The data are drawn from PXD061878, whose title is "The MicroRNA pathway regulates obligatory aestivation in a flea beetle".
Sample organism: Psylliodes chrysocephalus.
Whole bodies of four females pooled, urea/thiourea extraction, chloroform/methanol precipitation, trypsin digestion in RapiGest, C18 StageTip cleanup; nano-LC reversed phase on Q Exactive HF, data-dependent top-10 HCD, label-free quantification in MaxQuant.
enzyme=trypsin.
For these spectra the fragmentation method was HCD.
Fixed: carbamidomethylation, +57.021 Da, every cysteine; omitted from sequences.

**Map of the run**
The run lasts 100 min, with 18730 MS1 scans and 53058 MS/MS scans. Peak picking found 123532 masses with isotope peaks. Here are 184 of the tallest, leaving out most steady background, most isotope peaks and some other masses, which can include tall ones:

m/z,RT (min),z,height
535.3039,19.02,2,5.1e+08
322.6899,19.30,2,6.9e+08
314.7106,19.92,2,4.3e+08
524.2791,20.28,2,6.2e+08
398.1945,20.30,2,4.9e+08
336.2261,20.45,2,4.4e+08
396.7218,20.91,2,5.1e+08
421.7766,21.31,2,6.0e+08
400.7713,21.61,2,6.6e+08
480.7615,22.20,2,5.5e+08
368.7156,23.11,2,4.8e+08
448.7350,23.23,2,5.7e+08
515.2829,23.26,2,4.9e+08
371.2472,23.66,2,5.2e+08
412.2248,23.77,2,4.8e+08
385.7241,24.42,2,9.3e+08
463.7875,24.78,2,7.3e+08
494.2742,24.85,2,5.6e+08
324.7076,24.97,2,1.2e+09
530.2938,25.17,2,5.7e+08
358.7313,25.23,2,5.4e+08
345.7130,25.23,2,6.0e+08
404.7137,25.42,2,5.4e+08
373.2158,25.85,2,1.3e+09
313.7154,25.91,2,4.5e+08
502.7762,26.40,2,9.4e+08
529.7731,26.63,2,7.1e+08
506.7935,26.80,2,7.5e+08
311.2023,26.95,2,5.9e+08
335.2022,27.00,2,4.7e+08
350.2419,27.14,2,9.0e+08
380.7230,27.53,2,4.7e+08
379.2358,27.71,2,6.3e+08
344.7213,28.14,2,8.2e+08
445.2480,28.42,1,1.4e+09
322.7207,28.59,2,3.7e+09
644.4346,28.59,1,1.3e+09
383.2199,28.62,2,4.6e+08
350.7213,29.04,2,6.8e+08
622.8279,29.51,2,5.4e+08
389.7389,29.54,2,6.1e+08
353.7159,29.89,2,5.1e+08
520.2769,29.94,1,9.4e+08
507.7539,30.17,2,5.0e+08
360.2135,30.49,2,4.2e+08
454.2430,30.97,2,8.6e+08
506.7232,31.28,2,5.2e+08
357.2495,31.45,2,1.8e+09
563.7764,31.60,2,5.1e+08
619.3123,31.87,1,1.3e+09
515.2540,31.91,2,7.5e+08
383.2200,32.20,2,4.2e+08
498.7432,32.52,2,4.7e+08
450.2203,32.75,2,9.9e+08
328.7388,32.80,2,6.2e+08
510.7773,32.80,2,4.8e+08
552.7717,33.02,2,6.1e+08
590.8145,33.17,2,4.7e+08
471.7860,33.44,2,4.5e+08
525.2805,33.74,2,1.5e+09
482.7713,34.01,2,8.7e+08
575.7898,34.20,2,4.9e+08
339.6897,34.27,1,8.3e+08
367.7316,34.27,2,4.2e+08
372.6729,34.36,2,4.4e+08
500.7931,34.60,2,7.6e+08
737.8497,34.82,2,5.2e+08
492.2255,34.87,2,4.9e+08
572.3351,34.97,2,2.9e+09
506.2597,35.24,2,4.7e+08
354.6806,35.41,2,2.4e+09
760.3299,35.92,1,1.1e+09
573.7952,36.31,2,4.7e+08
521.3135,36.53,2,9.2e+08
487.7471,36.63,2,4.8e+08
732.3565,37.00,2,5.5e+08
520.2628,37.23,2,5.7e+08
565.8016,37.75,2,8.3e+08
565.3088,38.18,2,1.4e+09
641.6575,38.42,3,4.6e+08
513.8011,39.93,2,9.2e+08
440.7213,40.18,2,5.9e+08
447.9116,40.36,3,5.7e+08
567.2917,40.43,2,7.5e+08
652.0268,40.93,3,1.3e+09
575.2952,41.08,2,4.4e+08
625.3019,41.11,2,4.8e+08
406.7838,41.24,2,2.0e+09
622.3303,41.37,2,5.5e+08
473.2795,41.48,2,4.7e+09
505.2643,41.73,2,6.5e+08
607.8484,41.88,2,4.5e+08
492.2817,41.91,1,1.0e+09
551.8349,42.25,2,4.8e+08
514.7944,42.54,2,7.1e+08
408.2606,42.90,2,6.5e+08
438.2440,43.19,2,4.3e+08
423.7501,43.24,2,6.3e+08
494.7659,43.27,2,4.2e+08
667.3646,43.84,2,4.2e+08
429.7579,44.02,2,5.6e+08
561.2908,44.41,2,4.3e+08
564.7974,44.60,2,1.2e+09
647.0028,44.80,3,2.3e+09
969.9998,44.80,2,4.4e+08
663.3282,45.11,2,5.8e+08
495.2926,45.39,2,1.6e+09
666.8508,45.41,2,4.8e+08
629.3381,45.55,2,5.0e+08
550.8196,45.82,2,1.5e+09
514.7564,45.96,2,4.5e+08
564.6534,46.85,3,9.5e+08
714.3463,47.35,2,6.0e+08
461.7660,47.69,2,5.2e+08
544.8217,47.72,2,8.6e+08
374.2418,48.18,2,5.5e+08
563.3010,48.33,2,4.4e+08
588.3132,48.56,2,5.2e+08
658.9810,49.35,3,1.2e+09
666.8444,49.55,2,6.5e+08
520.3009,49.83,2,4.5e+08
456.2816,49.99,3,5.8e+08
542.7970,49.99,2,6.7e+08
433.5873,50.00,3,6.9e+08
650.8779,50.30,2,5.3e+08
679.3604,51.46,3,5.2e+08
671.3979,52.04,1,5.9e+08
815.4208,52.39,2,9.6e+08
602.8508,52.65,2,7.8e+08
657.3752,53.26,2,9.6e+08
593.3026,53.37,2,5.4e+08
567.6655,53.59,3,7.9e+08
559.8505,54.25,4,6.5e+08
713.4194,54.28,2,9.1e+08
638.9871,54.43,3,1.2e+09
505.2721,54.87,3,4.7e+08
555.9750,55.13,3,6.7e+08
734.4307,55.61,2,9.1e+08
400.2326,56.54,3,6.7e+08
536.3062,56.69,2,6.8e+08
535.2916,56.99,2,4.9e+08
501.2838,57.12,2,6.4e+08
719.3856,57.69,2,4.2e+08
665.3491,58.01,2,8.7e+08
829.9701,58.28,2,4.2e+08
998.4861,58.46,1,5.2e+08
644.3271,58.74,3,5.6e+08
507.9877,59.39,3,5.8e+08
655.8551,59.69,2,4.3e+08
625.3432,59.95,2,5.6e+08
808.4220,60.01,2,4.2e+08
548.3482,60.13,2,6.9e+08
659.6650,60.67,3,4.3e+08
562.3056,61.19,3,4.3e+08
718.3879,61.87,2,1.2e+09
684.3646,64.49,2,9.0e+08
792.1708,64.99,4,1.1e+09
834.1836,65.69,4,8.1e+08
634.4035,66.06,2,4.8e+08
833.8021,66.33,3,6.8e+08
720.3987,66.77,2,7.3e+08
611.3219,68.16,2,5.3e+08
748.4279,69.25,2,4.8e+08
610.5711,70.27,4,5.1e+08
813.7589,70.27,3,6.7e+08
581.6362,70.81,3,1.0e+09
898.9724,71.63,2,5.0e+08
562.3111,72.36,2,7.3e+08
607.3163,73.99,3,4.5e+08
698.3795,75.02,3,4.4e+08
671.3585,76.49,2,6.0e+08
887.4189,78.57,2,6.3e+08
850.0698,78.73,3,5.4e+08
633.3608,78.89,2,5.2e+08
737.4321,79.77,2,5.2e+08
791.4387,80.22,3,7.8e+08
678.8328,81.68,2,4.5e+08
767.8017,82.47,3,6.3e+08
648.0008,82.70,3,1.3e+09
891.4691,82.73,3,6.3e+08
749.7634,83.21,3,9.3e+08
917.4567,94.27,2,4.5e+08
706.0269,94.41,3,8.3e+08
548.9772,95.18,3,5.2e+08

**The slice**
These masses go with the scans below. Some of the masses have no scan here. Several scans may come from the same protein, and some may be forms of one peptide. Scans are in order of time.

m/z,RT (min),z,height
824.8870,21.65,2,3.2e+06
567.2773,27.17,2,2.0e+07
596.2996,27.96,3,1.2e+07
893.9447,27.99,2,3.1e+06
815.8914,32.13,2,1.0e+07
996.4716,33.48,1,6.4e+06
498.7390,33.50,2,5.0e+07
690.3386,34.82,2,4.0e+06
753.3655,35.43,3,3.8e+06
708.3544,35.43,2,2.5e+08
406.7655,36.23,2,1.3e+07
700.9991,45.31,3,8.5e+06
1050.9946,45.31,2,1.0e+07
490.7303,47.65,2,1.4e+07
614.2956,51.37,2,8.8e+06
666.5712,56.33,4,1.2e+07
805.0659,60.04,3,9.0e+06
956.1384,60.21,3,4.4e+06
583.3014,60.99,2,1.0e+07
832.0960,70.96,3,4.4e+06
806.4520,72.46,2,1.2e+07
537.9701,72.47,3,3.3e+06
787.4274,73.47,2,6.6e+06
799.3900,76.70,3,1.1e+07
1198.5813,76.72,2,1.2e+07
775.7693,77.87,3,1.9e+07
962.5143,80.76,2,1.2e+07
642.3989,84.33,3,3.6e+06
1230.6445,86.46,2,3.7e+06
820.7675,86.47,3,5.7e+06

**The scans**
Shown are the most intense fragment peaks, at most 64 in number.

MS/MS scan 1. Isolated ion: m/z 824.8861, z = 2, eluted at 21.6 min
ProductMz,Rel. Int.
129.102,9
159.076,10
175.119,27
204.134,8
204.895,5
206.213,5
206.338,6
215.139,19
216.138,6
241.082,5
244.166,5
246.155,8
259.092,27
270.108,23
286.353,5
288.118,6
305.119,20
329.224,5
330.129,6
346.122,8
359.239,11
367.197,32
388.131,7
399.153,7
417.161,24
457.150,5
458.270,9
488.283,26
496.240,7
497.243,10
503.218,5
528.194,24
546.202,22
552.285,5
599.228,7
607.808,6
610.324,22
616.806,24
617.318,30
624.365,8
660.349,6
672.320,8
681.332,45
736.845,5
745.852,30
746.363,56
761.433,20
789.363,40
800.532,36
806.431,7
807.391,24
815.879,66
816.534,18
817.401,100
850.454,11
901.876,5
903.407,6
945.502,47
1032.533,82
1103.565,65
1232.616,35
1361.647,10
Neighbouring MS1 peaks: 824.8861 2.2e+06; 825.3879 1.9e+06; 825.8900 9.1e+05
Candidate: ASEEEASKAEEELAR [near certain, 99%]
Ion assignments:
159.076  b2+
175.119  y1+
241.082  internal EE-H2O
246.155  y2+
259.092  internal EE
270.108  b3-H2O+
288.118  b3+
330.129  internal EEA
346.122  internal SEE
359.239  y3+
388.131  internal EEE
399.153  b4-H2O+
417.161  b4+
488.283  y4+
528.194  b5-H2O+
546.202  b5+
552.285  y10++
599.228  b6-H2O+
607.808  y11-H2O++
616.806  y11++
617.318  y5+
672.320  y12-H2O++
681.332  y12++
736.845  y13-H2O++
745.852  y13++
746.363  y6+
789.363  y14++
815.879  p-H2O++
817.401  y7+
903.407  b9+
945.502  y8+
1032.533  y9+
1103.565  y10+
1232.616  y11+
1361.647  y12+

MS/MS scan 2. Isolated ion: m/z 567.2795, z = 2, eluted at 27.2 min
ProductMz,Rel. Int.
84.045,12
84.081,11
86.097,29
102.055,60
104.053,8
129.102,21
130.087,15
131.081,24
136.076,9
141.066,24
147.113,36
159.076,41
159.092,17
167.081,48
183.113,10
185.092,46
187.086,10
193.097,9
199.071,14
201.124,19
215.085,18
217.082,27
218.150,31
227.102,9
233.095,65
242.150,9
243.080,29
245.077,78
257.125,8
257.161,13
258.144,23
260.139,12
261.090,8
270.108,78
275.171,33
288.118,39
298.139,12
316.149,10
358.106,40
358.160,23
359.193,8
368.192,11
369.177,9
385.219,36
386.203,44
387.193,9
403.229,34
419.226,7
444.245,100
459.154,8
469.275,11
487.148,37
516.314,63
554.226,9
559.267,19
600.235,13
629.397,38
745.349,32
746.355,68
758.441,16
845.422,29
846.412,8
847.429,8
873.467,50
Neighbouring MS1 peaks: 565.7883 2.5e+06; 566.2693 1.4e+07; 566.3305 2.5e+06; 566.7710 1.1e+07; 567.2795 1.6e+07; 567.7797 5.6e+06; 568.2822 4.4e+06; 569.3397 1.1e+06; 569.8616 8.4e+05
Candidate: EMDELIQQK [near certain, 99%]
Ion assignments:
84.045  imm E-H2O
84.081  imm K-NH3
86.097  imm L/I
102.055  a1+
104.053  imm M
129.102  y1-H2O+
130.087  y1-NH3+
147.113  y1+
233.095  a2+
243.080  b2-H2O+
257.161  y2-H2O+
258.144  y2-NH3+
261.090  b2+
275.171  y2+
358.106  b3-H2O+
358.160  internal DEL
385.219  y3-H2O+
386.203  y3-NH3+
403.229  y3+
487.148  b4-H2O+
516.314  y4+
600.235  b5-H2O+
629.397  y5+
758.441  y6+
873.467  y7+

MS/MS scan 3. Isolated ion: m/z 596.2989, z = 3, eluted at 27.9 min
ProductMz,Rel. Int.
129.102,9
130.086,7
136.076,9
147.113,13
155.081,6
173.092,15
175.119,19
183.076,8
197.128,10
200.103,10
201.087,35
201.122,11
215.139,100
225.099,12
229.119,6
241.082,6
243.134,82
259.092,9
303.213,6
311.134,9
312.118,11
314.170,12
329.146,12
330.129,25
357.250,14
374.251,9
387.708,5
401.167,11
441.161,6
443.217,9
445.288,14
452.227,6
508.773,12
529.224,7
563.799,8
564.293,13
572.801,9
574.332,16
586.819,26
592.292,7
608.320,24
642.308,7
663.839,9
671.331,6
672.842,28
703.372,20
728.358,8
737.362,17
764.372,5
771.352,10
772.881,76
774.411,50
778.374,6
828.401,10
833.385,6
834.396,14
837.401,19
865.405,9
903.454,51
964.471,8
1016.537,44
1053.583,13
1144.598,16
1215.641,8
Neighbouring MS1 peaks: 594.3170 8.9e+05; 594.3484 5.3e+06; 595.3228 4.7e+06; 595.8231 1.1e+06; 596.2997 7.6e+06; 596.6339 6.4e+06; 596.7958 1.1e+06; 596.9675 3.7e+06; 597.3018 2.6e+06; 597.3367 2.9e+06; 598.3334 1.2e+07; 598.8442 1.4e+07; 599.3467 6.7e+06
Candidate: LEAEEAQLEAEEAAKR [near certain, 99%]
Ion assignments:
173.092  internal EA-CO
175.119  y1+
183.076  internal EA-H2O
200.103  internal AQ
201.087  internal EA
215.139  a2+
241.082  internal EE-H2O
243.134  b2+
259.092  internal EE
303.213  y2+
311.134  internal EAQ-H2O
312.118  internal EAE-H2O
314.170  b3+
329.146  internal EAQ
330.129  internal EAE
374.251  y3+
387.708  y7++
401.167  internal AEEA
443.217  b4+
445.288  y4+
452.227  y8++
508.773  y9++
563.799  y10-H2O++
564.293  y10-NH3++
572.801  y10++
574.332  y5+
608.320  y11++
663.839  y12-H2O++
672.842  y12++
703.372  y6+
728.358  y13-H2O++
737.362  y13++
764.372  y14-NH3++
771.352  b7+
772.881  y14++
774.411  y7+
828.401  y15-H2O++
837.401  y15++
903.454  y8+
1016.537  y9+
1144.598  y10+
1215.641  y11+
Further peaks fit a co-eluting peptide: EVVSWTSADAK/2 at m/z 596.80, with y1+ 147.113, b2+ 229.119, y6+ 592.292, y7+ 778.374, y8+ 865.405, y9+ 964.471

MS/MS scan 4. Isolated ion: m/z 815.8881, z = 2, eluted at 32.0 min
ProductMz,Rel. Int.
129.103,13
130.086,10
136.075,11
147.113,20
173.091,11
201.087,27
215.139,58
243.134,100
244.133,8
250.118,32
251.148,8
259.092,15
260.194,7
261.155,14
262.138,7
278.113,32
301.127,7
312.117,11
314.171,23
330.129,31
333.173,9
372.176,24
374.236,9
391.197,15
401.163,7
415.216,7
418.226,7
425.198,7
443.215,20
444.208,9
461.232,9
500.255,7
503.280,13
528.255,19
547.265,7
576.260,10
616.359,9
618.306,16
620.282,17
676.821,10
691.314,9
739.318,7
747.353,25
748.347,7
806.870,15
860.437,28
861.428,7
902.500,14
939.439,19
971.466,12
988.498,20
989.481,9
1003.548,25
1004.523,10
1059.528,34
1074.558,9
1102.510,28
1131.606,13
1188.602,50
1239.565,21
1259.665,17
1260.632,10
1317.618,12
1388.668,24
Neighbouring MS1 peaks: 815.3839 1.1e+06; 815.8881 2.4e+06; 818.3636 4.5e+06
Against scan 3, the neutral mass is about 156.11 Da lighter. The peaks in common include scan 3's b2+, b3+ and b4+. Moved by the same mass: that scan's y5+ to 418.226 (y4+ here), y6+ to 547.265 (y5+ here), y7+ to 618.306 (y6+ here), y8+ to 747.353 (y7+ here), y9+ to 860.437 (y8+ here).
Candidate: LEAEEAQLEAEEAAK [very likely, 90%]
Ion assignments:
129.103  y1-H2O+
130.086  y1-NH3+
147.113  y1+
215.139  a2+
243.134  b2+
312.117  internal EAE-H2O
314.171  b3+
330.129  internal EAE
415.216  a4+
418.226  y4+
425.198  b4-H2O+
443.215  b4+
547.265  y5+
618.306  y6+
747.353  y7+
860.437  y8+
971.466  y9-NH3+
988.498  y9+
1059.528  y10+
1317.618  y12+
1388.668  y13+

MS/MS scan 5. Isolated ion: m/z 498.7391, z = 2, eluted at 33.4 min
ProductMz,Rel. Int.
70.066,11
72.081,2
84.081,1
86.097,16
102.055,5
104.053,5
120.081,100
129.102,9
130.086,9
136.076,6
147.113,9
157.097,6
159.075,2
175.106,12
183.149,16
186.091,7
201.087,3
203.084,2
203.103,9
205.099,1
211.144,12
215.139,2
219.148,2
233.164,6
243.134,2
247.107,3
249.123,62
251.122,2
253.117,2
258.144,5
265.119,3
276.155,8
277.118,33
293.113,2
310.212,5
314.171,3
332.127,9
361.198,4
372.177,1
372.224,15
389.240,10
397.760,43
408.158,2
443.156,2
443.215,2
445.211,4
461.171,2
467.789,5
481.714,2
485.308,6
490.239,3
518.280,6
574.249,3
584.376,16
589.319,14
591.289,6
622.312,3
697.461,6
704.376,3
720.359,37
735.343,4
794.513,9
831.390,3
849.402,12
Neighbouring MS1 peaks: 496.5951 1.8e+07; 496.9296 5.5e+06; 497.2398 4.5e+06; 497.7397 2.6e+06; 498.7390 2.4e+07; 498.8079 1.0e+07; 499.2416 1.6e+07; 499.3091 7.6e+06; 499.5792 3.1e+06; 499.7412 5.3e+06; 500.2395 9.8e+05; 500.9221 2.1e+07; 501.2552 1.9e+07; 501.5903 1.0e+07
Candidate: FEMAELEK [near certain, 99%]
Ion assignments:
84.081  imm K-NH3
86.097  imm L/I
102.055  imm E
104.053  imm M
120.081  imm F
129.102  y1-H2O+
130.086  y1-NH3+
147.113  y1+
201.087  internal AE
203.084  internal MA
215.139  internal EL-CO
243.134  internal EL
249.123  a2+
258.144  y2-H2O+
276.155  y2+
277.118  b2+
314.171  internal AEL
332.127  internal EMA
372.177  internal ELE
389.240  y3+
408.158  b3+
443.215  internal AELE
445.211  internal MAEL
461.171  internal EMAE
518.280  y4+
589.319  y5+
720.359  y6+
831.390  y7-H2O+
849.402  y7+

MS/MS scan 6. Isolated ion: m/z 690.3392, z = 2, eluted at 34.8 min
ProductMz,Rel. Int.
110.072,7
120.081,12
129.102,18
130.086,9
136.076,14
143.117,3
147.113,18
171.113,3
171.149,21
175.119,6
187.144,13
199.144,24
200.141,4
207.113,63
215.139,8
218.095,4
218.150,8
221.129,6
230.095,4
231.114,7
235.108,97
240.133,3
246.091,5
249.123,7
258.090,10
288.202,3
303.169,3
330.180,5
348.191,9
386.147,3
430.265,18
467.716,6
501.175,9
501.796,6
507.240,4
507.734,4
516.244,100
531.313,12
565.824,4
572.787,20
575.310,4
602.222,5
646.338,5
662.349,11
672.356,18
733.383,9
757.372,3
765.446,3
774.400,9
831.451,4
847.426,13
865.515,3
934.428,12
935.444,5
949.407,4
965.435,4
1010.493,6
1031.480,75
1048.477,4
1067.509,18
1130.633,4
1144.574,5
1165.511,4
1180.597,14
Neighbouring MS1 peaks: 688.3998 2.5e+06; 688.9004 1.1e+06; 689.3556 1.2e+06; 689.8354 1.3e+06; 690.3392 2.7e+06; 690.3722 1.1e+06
Candidate: SFLPCQDTPSVK isolated at M+1 [near certain, 99%]
Ion assignments:
120.081  imm F
129.102  y1-H2O+
130.086  y1-NH3+
147.113  y1+
207.113  a2+
230.095  internal PC-CO
235.108  b2+
258.090  internal PC
330.180  b3-H2O+
348.191  b3+
386.147  internal PCQ
430.265  y4+
467.716  y8++
501.175  internal PCQD
507.240  y9-H2O++
507.734  y9-NH3++
516.244  y9++
531.313  y5+
572.787  y10++
602.222  internal PCQDT
646.338  y6+
757.372  y7-NH3+
774.400  y7+
934.428  y8+
949.407  b8+
1031.480  y9+
1144.574  y10+

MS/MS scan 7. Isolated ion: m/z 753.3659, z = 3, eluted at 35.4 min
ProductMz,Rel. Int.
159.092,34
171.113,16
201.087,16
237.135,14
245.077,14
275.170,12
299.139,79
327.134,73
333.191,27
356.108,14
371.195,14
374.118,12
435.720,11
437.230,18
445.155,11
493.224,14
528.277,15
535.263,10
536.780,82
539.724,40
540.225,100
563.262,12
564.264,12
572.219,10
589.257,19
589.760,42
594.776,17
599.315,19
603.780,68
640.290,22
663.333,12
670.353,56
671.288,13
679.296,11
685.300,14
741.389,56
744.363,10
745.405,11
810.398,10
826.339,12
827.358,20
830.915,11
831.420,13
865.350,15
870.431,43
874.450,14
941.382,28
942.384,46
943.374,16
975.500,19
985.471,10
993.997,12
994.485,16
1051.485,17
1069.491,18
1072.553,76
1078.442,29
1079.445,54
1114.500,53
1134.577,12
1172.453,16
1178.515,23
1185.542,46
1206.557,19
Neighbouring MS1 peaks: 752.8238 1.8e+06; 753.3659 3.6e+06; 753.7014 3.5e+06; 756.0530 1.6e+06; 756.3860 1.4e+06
Candidate: RELEAAAEEDAPTEEDLIQK isolated at M+1 [near certain, 99%]
Ion assignments:
275.170  y2+
356.108  internal EED-H2O
371.195  b7++
374.118  internal EED
435.720  b8++
445.155  internal AEED
528.277  b4+
536.780  y9++
572.219  internal PTEED
599.315  b5+
670.353  b6+
685.300  internal PTEEDL
741.389  b7+
745.405  y6+
870.431  b8+
874.450  y7+
975.500  y8+
1072.553  y9+
1114.500  b10+
1185.542  b11+

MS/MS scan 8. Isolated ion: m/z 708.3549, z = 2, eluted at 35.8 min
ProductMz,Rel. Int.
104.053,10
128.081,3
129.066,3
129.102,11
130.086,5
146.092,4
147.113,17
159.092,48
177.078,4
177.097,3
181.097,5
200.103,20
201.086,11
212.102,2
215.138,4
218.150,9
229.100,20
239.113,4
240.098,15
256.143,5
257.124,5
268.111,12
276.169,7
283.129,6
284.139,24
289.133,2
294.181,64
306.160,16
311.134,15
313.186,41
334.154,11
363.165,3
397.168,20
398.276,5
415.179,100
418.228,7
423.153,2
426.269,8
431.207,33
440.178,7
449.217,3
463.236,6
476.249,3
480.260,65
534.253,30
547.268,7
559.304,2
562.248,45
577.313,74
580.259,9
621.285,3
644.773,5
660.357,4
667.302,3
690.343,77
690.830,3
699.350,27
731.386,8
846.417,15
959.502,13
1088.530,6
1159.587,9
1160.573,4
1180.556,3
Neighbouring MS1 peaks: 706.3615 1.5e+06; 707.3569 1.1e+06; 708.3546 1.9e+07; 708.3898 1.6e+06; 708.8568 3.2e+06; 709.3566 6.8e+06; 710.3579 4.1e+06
Candidate: QQAELDALEAEAK [near certain, 99%]
Ion assignments:
129.102  y1-H2O+
130.086  y1-NH3+
147.113  y1+
218.150  y2+
239.113  b2-H2O+
240.098  b2-NH3+
257.124  b2+
311.134  b3-NH3+
418.228  y4+
440.178  b4-NH3+
480.260  y9++
547.268  y5+
660.357  y6+
667.302  b6-H2O+
699.350  p-H2O++
731.386  y7+
846.417  y8+
959.502  y9+
1088.530  y10+
1159.587  y11+
1180.556  b11-H2O+

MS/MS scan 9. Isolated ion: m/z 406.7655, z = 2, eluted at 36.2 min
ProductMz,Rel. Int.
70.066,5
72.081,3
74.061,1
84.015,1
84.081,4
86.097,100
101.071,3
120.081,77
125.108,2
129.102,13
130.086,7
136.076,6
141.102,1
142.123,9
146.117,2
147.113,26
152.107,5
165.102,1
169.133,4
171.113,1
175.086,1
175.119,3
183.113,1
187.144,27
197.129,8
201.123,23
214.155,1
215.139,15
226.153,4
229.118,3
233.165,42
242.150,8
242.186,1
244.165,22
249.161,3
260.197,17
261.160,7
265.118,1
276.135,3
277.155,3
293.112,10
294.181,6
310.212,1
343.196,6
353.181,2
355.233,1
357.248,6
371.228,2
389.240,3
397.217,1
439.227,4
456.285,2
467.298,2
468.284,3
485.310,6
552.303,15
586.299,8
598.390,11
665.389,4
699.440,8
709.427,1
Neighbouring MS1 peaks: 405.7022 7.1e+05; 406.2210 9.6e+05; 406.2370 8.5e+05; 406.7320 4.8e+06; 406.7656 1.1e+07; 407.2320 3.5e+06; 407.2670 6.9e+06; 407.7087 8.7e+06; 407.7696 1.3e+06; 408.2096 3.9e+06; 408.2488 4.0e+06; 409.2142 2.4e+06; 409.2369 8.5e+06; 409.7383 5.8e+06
Candidate: LTIQLPK [near certain, 99%]
Ion assignments:
70.066  imm P
74.061  imm T
84.081  imm K-NH3
86.097  imm L/I
101.071  imm Q
129.102  y1-H2O+
130.086  y1-NH3+
147.113  y1+
187.144  a2+
197.129  b2-H2O+
214.155  internal IQ-CO
215.139  b2+
226.153  y2-H2O+
242.150  internal IQ
244.165  y2+
310.212  b3-H2O+
343.196  internal TIQ
355.233  internal IQL
357.248  y3+
456.285  b4+
467.298  y4-H2O+
468.284  y4-NH3+
485.310  y4+
598.390  y5+
699.440  y6+

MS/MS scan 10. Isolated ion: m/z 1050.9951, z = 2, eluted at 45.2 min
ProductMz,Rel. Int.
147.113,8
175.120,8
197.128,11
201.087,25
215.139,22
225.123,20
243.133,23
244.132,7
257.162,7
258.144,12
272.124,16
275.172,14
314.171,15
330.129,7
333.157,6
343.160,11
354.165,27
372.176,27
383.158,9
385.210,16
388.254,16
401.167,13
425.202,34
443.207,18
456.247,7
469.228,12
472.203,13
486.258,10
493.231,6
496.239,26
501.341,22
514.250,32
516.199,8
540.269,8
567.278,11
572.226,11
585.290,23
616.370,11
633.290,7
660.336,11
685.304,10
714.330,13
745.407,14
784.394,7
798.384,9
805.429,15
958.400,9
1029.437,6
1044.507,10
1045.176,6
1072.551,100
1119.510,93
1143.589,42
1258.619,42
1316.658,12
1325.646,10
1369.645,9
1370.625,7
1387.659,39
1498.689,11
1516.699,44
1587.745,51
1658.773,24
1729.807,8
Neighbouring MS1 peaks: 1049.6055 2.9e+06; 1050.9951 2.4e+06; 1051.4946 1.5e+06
Candidate: ELEAAAEEDAPTEEDLIQK [near certain, 99%]
Ion assignments:
147.113  y1+
201.087  internal EA
215.139  a2+
225.123  b2-H2O+
243.133  b2+
257.162  y2-H2O+
258.144  y2-NH3+
272.124  internal EAA
275.172  y2+
314.171  internal LEA
330.129  internal AEE
343.160  internal EAAA
354.165  b3-H2O+
372.176  b3+
385.210  internal LEAA
388.254  y3+
401.167  internal AAEE
425.202  b4-H2O+
486.258  a5+
496.239  b5-H2O+
501.341  y4+
514.250  b5+
567.278  b6-H2O+
585.290  b6+
616.370  y5+
685.304  internal PTEEDL
714.330  b7+
745.407  y6+
958.400  b9+
1029.437  b10+
1072.551  y9+
1143.589  y10+
1258.619  y11+
1369.645  y12-H2O+
1370.625  y12-NH3+
1387.659  y12+
1498.689  y13-H2O+
1516.699  y13+
1587.745  y14+
1658.773  y15+
1729.807  y16+

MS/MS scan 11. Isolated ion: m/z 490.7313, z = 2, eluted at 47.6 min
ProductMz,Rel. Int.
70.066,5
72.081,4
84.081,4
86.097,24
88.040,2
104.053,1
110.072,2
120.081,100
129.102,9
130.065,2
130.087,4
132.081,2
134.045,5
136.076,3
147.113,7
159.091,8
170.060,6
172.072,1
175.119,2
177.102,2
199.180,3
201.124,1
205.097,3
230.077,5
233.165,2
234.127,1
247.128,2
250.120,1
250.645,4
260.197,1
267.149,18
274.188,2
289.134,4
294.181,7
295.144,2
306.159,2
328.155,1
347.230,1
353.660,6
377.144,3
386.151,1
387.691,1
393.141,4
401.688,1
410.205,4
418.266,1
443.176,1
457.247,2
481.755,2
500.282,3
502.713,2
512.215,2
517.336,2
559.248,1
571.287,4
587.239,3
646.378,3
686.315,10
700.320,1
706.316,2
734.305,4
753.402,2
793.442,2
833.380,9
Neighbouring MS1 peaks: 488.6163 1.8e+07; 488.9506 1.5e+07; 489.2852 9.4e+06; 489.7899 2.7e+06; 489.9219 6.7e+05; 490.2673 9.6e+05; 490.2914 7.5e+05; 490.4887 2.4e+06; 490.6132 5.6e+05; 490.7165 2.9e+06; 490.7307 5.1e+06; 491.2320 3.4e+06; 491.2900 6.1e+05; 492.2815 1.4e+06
Candidate: FFDNYFK [near certain, 99%]
Ion assignments:
84.081  imm K-NH3
88.040  imm D
120.081  imm F
129.102  y1-H2O+
130.087  y1-NH3+
136.076  imm Y
147.113  y1+
230.077  internal DN
267.149  a2+
294.181  y2+
295.144  b2+
377.144  internal FDN
393.141  internal DNY
457.247  y3+
571.287  y4+
686.315  y5+
833.380  y6+

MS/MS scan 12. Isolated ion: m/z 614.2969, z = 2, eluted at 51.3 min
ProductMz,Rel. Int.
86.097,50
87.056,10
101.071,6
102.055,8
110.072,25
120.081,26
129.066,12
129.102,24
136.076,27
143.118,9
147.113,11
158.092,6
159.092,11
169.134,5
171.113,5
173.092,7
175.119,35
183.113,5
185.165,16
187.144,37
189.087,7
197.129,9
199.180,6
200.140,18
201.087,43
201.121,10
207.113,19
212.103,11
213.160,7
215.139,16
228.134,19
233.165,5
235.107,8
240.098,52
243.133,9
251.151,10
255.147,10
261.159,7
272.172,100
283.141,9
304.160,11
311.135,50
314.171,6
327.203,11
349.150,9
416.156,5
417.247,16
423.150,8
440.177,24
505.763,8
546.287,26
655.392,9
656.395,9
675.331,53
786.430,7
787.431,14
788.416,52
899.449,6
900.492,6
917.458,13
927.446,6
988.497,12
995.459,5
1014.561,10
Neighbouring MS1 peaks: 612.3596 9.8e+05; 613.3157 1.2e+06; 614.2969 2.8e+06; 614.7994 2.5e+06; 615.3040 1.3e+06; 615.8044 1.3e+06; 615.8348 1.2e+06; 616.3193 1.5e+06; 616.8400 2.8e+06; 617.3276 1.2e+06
Candidate: [-17.0265]-QQAELEELER [near certain, 99%]
Ion assignments:
86.097  imm L/I
101.071  imm Q
102.055  imm E
158.092  y1-NH3+
175.119  y1+
212.103  a2+
240.098  b2+
283.141  a3+
304.160  y2+
311.135  b3+
314.171  internal AEL
417.247  y3+
423.150  b4-NH3+
440.177  b4+
546.287  y4+
675.331  y5+
788.416  y6+
899.449  y7-H2O+
917.458  y7+
988.497  y8+

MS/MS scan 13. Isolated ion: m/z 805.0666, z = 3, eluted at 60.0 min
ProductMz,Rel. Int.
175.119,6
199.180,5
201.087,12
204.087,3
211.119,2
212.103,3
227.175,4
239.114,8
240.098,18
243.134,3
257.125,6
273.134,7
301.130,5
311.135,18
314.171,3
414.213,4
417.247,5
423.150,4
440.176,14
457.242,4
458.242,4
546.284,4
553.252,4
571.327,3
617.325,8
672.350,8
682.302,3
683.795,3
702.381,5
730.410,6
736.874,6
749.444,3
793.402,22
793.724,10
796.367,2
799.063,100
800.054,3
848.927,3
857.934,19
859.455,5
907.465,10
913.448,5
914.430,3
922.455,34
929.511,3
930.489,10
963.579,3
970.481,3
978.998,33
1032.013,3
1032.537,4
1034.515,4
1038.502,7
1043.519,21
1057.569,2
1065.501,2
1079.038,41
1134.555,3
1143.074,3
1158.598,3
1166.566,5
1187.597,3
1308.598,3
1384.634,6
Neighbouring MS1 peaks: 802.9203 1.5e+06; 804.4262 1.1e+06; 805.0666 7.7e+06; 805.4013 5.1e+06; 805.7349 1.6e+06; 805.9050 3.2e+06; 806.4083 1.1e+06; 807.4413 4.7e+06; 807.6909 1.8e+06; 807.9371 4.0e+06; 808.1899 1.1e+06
Compared with scan 12, this peptide measures about 1185.60 Da heavier. Shared peaks include scan 12's y1+, y3+ and y4+.
Candidate: QQAELEELERQEAELAELER [near certain, 99%]
Ion assignments:
175.119  y1+
201.087  internal AE
239.114  b2-H2O+
240.098  b2-NH3+
243.134  internal EL
257.125  b2+
311.135  b3-NH3+
314.171  internal AEL
414.213  internal ERQ
417.247  y3+
440.176  b4-NH3+
546.284  y4+
617.325  y5+
672.350  y11++
682.302  b6-NH3+
730.410  y6+
736.874  y12++
799.063  p-H2O+++
848.927  y14-H2O++
857.934  y14++
859.455  y7+
922.455  y15++
930.489  y8+
970.481  y16-NH3++
978.998  y16++
1034.515  y17-H2O++
1043.519  y17++
1079.038  y18++
1134.555  y19-NH3++
1143.074  y19++
1187.597  y10+

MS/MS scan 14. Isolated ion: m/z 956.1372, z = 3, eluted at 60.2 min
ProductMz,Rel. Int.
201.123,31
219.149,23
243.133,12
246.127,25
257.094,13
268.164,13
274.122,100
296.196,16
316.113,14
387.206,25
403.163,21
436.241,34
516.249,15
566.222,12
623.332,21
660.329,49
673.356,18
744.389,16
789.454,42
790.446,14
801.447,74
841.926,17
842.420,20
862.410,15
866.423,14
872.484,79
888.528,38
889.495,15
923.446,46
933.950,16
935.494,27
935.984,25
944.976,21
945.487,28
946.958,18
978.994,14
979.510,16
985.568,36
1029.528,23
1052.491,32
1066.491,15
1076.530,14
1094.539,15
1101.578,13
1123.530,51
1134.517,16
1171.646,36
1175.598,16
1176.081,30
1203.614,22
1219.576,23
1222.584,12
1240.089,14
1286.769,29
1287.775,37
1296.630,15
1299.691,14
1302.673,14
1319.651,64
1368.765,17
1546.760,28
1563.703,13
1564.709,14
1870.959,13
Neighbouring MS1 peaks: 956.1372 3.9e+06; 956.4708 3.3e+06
Candidate: ICIEYETSPDASSLQWIAPEATAGKK isolated at M+1 [very likely, 90%]
Ion assignments:
246.127  a2+
274.122  b2+
387.206  b3+
403.163  internal CIE
516.249  b4+
801.447  y8+
872.484  y9+
935.494  y18++
985.568  y10+
1029.528  y20++
1171.646  y11+

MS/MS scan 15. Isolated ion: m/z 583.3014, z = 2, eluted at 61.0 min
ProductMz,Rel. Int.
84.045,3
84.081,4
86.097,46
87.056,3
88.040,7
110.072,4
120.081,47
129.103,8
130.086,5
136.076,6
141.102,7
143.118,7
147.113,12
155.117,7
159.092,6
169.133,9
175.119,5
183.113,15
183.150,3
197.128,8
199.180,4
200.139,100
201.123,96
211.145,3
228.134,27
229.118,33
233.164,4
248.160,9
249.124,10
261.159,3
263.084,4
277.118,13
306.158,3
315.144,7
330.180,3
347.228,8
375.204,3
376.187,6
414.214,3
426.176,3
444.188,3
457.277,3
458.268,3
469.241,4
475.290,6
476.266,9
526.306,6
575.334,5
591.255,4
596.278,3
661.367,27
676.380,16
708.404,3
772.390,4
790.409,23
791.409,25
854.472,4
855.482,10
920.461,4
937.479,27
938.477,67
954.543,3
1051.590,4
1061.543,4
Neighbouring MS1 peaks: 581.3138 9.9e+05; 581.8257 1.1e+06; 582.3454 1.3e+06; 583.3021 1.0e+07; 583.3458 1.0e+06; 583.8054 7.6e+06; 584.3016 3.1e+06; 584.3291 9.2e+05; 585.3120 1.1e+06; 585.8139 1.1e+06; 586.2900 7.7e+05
Candidate: DLFEWQVTK [very likely, 90%]
Ion assignments:
84.045  imm E-H2O
84.081  imm K-NH3
86.097  imm L/I
88.040  a1+
120.081  imm F
129.103  y1-H2O+
130.086  y1-NH3+
147.113  y1+
159.092  imm W
200.139  internal QV-CO
201.123  a2+
228.134  internal QV
229.118  b2+
233.164  internal LF-CO
248.160  y2+
249.124  internal FE-CO
261.159  internal LF
277.118  internal FE
315.144  internal WQ
347.228  y3+
376.187  b3+
414.214  internal WQV
426.176  internal EWQ-H2O
444.188  internal EWQ
457.277  y4-H2O+
469.241  y7++
475.290  y4+
591.255  internal FEWQ
661.367  y5+
790.409  y6+
937.479  y7+

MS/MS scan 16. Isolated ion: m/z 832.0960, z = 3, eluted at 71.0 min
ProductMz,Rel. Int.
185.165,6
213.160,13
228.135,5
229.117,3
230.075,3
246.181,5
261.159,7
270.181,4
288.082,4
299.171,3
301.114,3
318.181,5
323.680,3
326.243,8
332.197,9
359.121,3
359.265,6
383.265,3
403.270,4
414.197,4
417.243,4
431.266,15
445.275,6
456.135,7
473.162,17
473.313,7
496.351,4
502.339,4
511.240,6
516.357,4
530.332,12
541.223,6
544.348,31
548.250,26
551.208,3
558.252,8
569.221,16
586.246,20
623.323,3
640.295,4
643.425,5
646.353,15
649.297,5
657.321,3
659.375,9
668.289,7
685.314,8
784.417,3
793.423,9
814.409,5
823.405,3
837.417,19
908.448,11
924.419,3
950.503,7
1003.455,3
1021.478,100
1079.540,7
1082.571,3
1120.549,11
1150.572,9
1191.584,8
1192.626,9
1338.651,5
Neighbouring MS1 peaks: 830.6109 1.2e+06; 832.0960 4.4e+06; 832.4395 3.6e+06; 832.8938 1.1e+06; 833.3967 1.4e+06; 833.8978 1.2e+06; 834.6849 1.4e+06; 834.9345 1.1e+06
Candidate: LKDEGIQIANYVEIDFPSVTSR [very likely, 90%]
Ion assignments:
323.680  y6++
623.323  b11++
646.353  y6+
784.417  b7+
793.423  y7+
908.448  y8+
1082.571  b10+
1150.572  y10+
Further peaks fit a co-eluting peptide: VILFAVPGAFTPGCSK/2 at m/z 832.45, with b2+ 213.160, b3+ 326.243, b4+ 473.313, b5+ 544.348, y5+ 548.250, y6+ 649.297, y9+ 924.419, y10+ 1021.478, y11+ 1120.549, y12+ 1191.584, y13+ 1338.651

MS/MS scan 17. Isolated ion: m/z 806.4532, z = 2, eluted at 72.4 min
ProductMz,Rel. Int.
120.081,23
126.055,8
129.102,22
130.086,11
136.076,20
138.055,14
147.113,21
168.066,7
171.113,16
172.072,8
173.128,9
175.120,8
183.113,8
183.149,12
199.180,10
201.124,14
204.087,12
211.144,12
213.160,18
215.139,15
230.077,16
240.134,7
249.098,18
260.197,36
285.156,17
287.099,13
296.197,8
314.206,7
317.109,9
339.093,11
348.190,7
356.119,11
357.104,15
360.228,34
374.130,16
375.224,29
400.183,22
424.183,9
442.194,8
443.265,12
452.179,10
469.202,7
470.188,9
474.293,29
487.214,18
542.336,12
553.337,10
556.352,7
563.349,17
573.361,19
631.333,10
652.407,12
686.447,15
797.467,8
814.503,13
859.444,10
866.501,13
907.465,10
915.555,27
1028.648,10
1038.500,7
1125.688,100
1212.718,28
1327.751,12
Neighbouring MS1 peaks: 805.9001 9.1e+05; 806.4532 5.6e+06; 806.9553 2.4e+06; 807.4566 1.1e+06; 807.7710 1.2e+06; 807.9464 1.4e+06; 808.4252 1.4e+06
Candidate: IGNDSPLTQLVVDLK [near certain, 99%]
Ion assignments:
129.102  y1-H2O+
130.086  y1-NH3+
147.113  y1+
171.113  b2+
172.072  internal GN
183.149  internal PL-CO
211.144  internal PL
213.160  internal LV
215.139  internal LT
230.077  internal ND
260.197  y2+
285.156  b3+
287.099  internal GND
317.109  internal NDS
374.130  internal GNDS
375.224  y3+
400.183  b4+
469.202  b5-H2O+
470.188  b5-NH3+
474.293  y4+
487.214  b5+
553.337  internal PLTQL
563.349  y10++
573.361  y5+
652.407  internal PLTQLV
686.447  y6+
814.503  y7+
915.555  y8+
1125.688  y10+
1212.718  y11+
1327.751  y12+

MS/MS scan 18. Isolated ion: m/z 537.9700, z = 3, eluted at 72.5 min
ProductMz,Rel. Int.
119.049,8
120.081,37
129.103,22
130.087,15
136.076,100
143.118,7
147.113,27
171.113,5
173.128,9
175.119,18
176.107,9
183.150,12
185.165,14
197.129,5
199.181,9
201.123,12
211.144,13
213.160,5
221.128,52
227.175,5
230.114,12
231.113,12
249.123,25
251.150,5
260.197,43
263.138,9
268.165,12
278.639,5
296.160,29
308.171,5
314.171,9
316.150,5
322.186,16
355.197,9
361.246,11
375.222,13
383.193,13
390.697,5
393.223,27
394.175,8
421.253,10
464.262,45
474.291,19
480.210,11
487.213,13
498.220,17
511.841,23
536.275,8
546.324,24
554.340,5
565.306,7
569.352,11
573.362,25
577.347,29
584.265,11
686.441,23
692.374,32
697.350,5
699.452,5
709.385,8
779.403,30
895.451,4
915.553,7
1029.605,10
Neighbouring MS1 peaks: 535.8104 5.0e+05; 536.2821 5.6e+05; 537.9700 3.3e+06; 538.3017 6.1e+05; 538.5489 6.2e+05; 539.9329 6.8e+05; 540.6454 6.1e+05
Same neutral mass as scan 17, in a different charge state and at about the same time. Shared peaks include that scan's b5+, y1+, y2+, y3+, y4+, y5+, y6+ and y8+.
Candidate: IGNDSPLTQLVVDLK [near certain, 99%]
Ion assignments:
129.103  y1-H2O+
130.087  y1-NH3+
143.118  a2+
147.113  y1+
171.113  b2+
260.197  y2+
314.171  internal VVD
375.222  y3+
474.291  y4+
487.213  b5+
554.340  y10-H2O++
573.362  y5+
584.265  b6+
686.441  y6+
697.350  b7+
915.553  y8+

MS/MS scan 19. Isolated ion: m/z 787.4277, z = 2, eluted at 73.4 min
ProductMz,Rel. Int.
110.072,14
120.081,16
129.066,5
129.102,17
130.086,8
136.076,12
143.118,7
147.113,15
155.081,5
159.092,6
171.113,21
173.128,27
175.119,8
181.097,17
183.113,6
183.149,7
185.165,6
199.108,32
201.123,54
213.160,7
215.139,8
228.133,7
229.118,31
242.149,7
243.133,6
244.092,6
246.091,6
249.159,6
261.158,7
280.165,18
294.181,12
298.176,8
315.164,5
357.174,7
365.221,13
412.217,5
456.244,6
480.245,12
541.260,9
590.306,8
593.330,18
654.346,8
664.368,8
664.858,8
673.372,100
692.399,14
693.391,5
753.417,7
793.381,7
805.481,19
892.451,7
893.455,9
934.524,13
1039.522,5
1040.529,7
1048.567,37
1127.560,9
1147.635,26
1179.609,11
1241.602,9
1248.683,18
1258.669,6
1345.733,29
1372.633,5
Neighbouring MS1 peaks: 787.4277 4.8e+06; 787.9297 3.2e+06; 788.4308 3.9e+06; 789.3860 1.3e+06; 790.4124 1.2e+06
Candidate: VEPTVNELVLDAFK [near certain, 99%]
Ion assignments:
120.081  imm F
129.102  y1-H2O+
130.086  y1-NH3+
147.113  y1+
171.113  internal PT-CO
181.097  internal PT-H2O
185.165  internal LV-CO
199.108  internal PT
201.123  a2+
213.160  internal LV
215.139  internal EL-CO
229.118  b2+
243.133  internal EL
244.092  internal NE
294.181  y2+
298.176  a3+
315.164  internal TVN
357.174  internal NEL
365.221  y3+
412.217  internal PTVN
456.244  internal VNEL
480.245  y4+
541.260  internal PTVNE
593.330  y5+
654.346  internal PTVNEL
664.368  y12-H2O++
664.858  y12-NH3++
673.372  y12++
692.399  y6+
805.481  y7+
934.524  y8+
1048.567  y9+
1147.635  y10+
1248.683  y11+
1345.733  y12+

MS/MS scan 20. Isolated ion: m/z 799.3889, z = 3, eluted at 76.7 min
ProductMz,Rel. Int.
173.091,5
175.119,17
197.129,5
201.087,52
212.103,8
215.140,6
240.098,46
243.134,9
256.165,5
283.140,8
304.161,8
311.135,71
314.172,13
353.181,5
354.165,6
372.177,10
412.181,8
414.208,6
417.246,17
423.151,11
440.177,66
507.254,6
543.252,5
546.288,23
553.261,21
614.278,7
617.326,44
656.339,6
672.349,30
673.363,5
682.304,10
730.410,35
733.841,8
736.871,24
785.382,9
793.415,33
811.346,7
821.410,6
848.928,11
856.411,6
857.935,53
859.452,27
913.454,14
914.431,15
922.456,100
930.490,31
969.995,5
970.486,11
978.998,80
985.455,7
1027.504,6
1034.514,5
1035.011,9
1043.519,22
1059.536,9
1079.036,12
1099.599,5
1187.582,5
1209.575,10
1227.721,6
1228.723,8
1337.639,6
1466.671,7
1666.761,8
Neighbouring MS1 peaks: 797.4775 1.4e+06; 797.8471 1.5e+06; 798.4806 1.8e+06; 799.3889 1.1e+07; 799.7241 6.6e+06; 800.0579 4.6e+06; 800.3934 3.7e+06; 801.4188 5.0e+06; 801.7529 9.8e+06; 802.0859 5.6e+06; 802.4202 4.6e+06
Compared with scan 13, this peptide measures about 17.03 Da lighter. Shared peaks include scan 13's y10+, y11++, y12++, y14++, y15++, y16++, y17++ and y18++. Shifted by that mass: that scan's b2+ to 240.098.
Candidate: [-17.0265]-QQAELEELERQEAELAELER [near certain, 99%]
Ion assignments:
173.091  internal AE-CO
175.119  y1+
201.087  internal AE
212.103  a2+
215.140  internal EL-CO
240.098  b2+
243.134  internal EL
283.140  a3+
304.161  y2+
311.135  b3+
314.172  internal AEL
354.165  internal ELE-H2O
372.177  internal ELE
412.181  a4+
414.208  internal ERQ
417.246  y3+
423.151  b4-NH3+
440.177  b4+
543.252  internal ERQE
546.288  y4+
553.261  b5+
617.326  y5+
672.349  y11++
682.304  b6+
730.410  y6+
733.841  b12++
736.871  y12++
793.415  y13++
811.346  b7+
848.928  y14-H2O++
857.935  y14++
859.452  y7+
922.456  y15++
930.490  y8+
969.995  y16-H2O++
970.486  y16-NH3++
978.998  y16++
1034.514  y17-H2O++
1035.011  y17-NH3++
1043.519  y17++
1059.536  y9+
1079.036  y18++
1187.582  y10+
1209.575  b10+
1337.639  b11+
1466.671  b12+
1666.761  b14+

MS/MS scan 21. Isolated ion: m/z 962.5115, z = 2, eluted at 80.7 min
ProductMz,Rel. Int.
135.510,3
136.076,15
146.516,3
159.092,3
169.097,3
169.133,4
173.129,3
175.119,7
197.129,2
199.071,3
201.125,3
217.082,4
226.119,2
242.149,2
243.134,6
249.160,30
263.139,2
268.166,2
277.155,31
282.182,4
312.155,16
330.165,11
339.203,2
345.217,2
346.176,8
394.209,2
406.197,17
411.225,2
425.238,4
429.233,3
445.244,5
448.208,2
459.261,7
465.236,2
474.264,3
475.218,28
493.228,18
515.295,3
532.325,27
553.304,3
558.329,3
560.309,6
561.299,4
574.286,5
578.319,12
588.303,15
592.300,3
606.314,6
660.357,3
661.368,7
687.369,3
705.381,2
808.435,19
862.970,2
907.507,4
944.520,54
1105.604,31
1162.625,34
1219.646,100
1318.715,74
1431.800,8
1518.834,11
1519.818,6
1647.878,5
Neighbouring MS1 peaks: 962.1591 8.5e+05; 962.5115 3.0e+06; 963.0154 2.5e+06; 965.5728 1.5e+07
Candidate: YLESIVGGPTVFEPFLR [near certain, 99%]
Ion assignments:
136.076  imm Y
173.129  internal SI-CO
175.119  y1+
199.071  internal ES-H2O
201.125  internal SI
217.082  internal ES
243.134  internal LE
249.160  a2+
277.155  b2+
312.155  internal LES-H2O
330.165  internal LES
406.197  b3+
429.233  internal ESIV
445.244  internal PTVF
465.236  a4+
475.218  b4-H2O+
493.228  b4+
515.295  y4-NH3+
532.325  y4+
553.304  y9++
574.286  internal PTVFE
578.319  a5+
588.303  b5-H2O+
606.314  b5+
661.368  y5+
687.369  b6-H2O+
705.381  b6+
808.435  y6+
907.507  y7+
1105.604  y9+
1162.625  y10+
1219.646  y11+
1318.715  y12+
1431.800  y13+
1518.834  y14+
1647.878  y15+

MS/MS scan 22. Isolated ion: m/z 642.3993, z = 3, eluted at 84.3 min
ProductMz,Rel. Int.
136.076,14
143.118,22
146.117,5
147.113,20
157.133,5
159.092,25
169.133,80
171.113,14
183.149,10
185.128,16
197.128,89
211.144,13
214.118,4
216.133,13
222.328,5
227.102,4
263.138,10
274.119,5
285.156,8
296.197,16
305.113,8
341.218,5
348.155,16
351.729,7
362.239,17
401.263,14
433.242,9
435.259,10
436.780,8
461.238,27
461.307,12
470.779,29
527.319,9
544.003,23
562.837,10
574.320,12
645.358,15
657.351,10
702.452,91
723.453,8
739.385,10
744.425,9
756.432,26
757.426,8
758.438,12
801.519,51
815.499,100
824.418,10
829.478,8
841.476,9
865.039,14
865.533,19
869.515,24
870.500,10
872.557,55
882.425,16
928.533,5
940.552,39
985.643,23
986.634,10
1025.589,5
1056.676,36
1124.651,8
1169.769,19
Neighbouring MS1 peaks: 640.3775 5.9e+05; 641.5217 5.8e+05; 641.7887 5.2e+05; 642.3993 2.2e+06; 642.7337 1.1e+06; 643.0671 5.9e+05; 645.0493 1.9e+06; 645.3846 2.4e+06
Candidate: VPVPSYLIALAVGALVSKK [near certain, 98%]
Ion assignments:
136.076  imm Y
143.118  internal AV-CO
147.113  y1+
157.133  internal IA-CO
169.133  a2+
171.113  internal AV
185.128  internal IA
197.128  b2+
216.133  internal SK
296.197  b3+
341.218  internal LAVG
348.155  internal PSY
351.729  y7++
362.239  y3+
401.263  y8++
436.780  y9++
461.238  internal PSYL
461.307  y4+
544.003  y16+++
574.320  internal PSYLI
645.358  internal PSYLIA
702.452  y7+
723.453  y14++
756.432  b7+
801.519  y8+
815.499  y16++
865.039  y17++
865.533  y17++ isotope
869.515  b8+
872.557  y9+
940.552  b9+
985.643  y10+
1056.676  y11+
1169.769  y12+

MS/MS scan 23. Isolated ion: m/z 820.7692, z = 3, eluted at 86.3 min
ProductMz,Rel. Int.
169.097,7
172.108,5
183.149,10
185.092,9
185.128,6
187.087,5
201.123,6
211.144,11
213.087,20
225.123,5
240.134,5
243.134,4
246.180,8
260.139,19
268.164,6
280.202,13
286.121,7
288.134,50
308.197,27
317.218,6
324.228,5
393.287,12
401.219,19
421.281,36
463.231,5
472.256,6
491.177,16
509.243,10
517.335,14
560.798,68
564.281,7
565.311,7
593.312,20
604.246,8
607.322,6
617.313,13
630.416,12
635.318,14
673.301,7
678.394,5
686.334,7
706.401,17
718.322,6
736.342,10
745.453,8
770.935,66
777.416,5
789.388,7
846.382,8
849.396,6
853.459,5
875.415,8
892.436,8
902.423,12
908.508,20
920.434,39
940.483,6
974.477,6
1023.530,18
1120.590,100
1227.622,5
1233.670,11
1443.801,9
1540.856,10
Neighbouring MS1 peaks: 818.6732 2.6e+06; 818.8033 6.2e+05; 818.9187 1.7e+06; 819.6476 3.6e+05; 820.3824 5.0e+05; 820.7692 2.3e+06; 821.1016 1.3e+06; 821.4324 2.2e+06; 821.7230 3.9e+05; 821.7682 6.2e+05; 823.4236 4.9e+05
Candidate: TWLYAPGMPPIIPDYDISLAVK [near certain, 99%]
Ion assignments:
169.097  internal AP
183.149  internal PI-CO
185.092  internal PD-CO
185.128  internal LA
201.123  internal IS
211.144  internal PI
213.087  internal PD
246.180  y2+
260.139  a2+
286.121  internal PGM
288.134  b2+
308.197  internal PPI
317.218  y3+
324.228  internal PII
401.219  b3+
421.281  internal PPII
463.231  internal WLY
491.177  internal PDYD
517.335  y5+
560.798  y10++
564.281  b4+
593.312  internal PGMPPI
607.322  a5+
617.313  b5-H2O+
630.416  y6+
635.318  b5+
770.935  y14++
789.388  b7+
892.436  a8+
902.423  b8-H2O+
908.508  y8+
920.434  b8+
1023.530  y9+
1120.590  y10+
1227.622  b11+
1233.670  y11+
1443.801  y13+
1540.856  y14+

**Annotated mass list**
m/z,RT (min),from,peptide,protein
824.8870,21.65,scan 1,ASEEEASKAEEELAR,Uncharacterized protein (A0A9P0GG61)
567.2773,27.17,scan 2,EMDELIQQK,Uncharacterized protein (A0A9P0GG61)
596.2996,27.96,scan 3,LEAEEAQLEAEEAAKR,Uncharacterized protein (A0A9P0GG61)
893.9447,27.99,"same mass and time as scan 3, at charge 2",LEAEEAQLEAEEAAKR,Uncharacterized protein (A0A9P0GG61)
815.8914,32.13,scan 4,LEAEEAQLEAEEAAK,Uncharacterized protein (A0A9P0GG61)
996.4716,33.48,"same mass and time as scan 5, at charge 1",FEMAELEK,Uncharacterized protein (A0A9P0GG61)
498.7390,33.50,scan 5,FEMAELEK,Uncharacterized protein (A0A9P0GG61)
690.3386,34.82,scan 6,SFLPCQDTPSVK isolated at M+1,Peptidase M1 leukotriene A4 hydrolase/aminopeptidase C-terminal domain-containing protein (A0A9P0GG77)
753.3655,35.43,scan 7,RELEAAAEEDAPTEEDLIQK isolated at M+1,Uncharacterized protein (A0A9P0GG61)
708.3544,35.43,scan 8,QQAELDALEAEAK,Uncharacterized protein (A0A9P0GG61)
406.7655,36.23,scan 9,LTIQLPK,Peptidase M1 leukotriene A4 hydrolase/aminopeptidase C-terminal domain-containing protein (A0A9P0GG77)
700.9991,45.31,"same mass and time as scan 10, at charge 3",ELEAAAEEDAPTEEDLIQK,Uncharacterized protein (A0A9P0GG61)
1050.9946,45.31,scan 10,ELEAAAEEDAPTEEDLIQK,Uncharacterized protein (A0A9P0GG61)
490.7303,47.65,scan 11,FFDNYFK,Peptidase M1 leukotriene A4 hydrolase/aminopeptidase C-terminal domain-containing protein (A0A9P0GG77)
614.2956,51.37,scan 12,[-17.0265]-QQAELEELER,Uncharacterized protein (A0A9P0GG61)
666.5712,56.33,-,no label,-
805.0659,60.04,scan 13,QQAELEELERQEAELAELER,Uncharacterized protein (A0A9P0GG61)
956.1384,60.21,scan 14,ICIEYETSPDASSLQWIAPEATAGKK isolated at M+1,Peptidase M1 leukotriene A4 hydrolase/aminopeptidase C-terminal domain-containing protein (A0A9P0GG77)
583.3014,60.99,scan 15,DLFEWQVTK,Peptidase M1 leukotriene A4 hydrolase/aminopeptidase C-terminal domain-containing protein (A0A9P0GG77)
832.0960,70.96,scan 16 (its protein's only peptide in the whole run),LKDEGIQIANYVEIDFPSVTSR,Leucine carboxyl methyltransferase 1 (A0A9P0DA16) (rests on one peptide)
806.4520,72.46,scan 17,IGNDSPLTQLVVDLK,Peptidase M1 leukotriene A4 hydrolase/aminopeptidase C-terminal domain-containing protein (A0A9P0GG77)
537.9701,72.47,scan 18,IGNDSPLTQLVVDLK,Peptidase M1 leukotriene A4 hydrolase/aminopeptidase C-terminal domain-containing protein (A0A9P0GG77)
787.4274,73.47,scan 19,VEPTVNELVLDAFK,Peptidase M1 leukotriene A4 hydrolase/aminopeptidase C-terminal domain-containing protein (A0A9P0GG77)
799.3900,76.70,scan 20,[-17.0265]-QQAELEELERQEAELAELER,Uncharacterized protein (A0A9P0GG61)
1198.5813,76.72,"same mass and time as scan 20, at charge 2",[-17.0265]-QQAELEELERQEAELAELER,Uncharacterized protein (A0A9P0GG61)
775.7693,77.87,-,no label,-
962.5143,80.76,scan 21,YLESIVGGPTVFEPFLR,Peptidase M1 leukotriene A4 hydrolase/aminopeptidase C-terminal domain-containing protein (A0A9P0GG77)
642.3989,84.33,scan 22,VPVPSYLIALAVGALVSKK,Peptidase M1 leukotriene A4 hydrolase/aminopeptidase C-terminal domain-containing protein (A0A9P0GG77)
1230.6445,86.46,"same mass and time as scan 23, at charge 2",TWLYAPGMPPIIPDYDISLAVK,Peptidase M1 leukotriene A4 hydrolase/aminopeptidase C-terminal domain-containing protein (A0A9P0GG77)
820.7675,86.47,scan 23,TWLYAPGMPPIIPDYDISLAVK,Peptidase M1 leukotriene A4 hydrolase/aminopeptidase C-terminal domain-containing protein (A0A9P0GG77)

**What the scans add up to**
- Scans 1, 2, 3, 4, 5, 7, 8, 10, 12, 13 and 20: 10 peptides of Uncharacterized protein (PSYICH_LOCUS8518, A0A9P0GG61). These scans cover residues 685-694, 708-723, 731-798 and 829-845 of its 888 residues.
- Scans 6, 9, 11, 14, 15, 17, 18, 19, 21, 22 and 23: 10 peptides of Peptidase M1 leukotriene A4 hydrolase/aminopeptidase C-terminal domain-containing protein (PSYICH_LOCUS8474, A0A9P0GG77). These scans cover residues 78-91, 121-127, 135-160, 175-186, 225-243, 386-400, 422-438, 457-463, 475-496 and 602-610 of its 640 residues.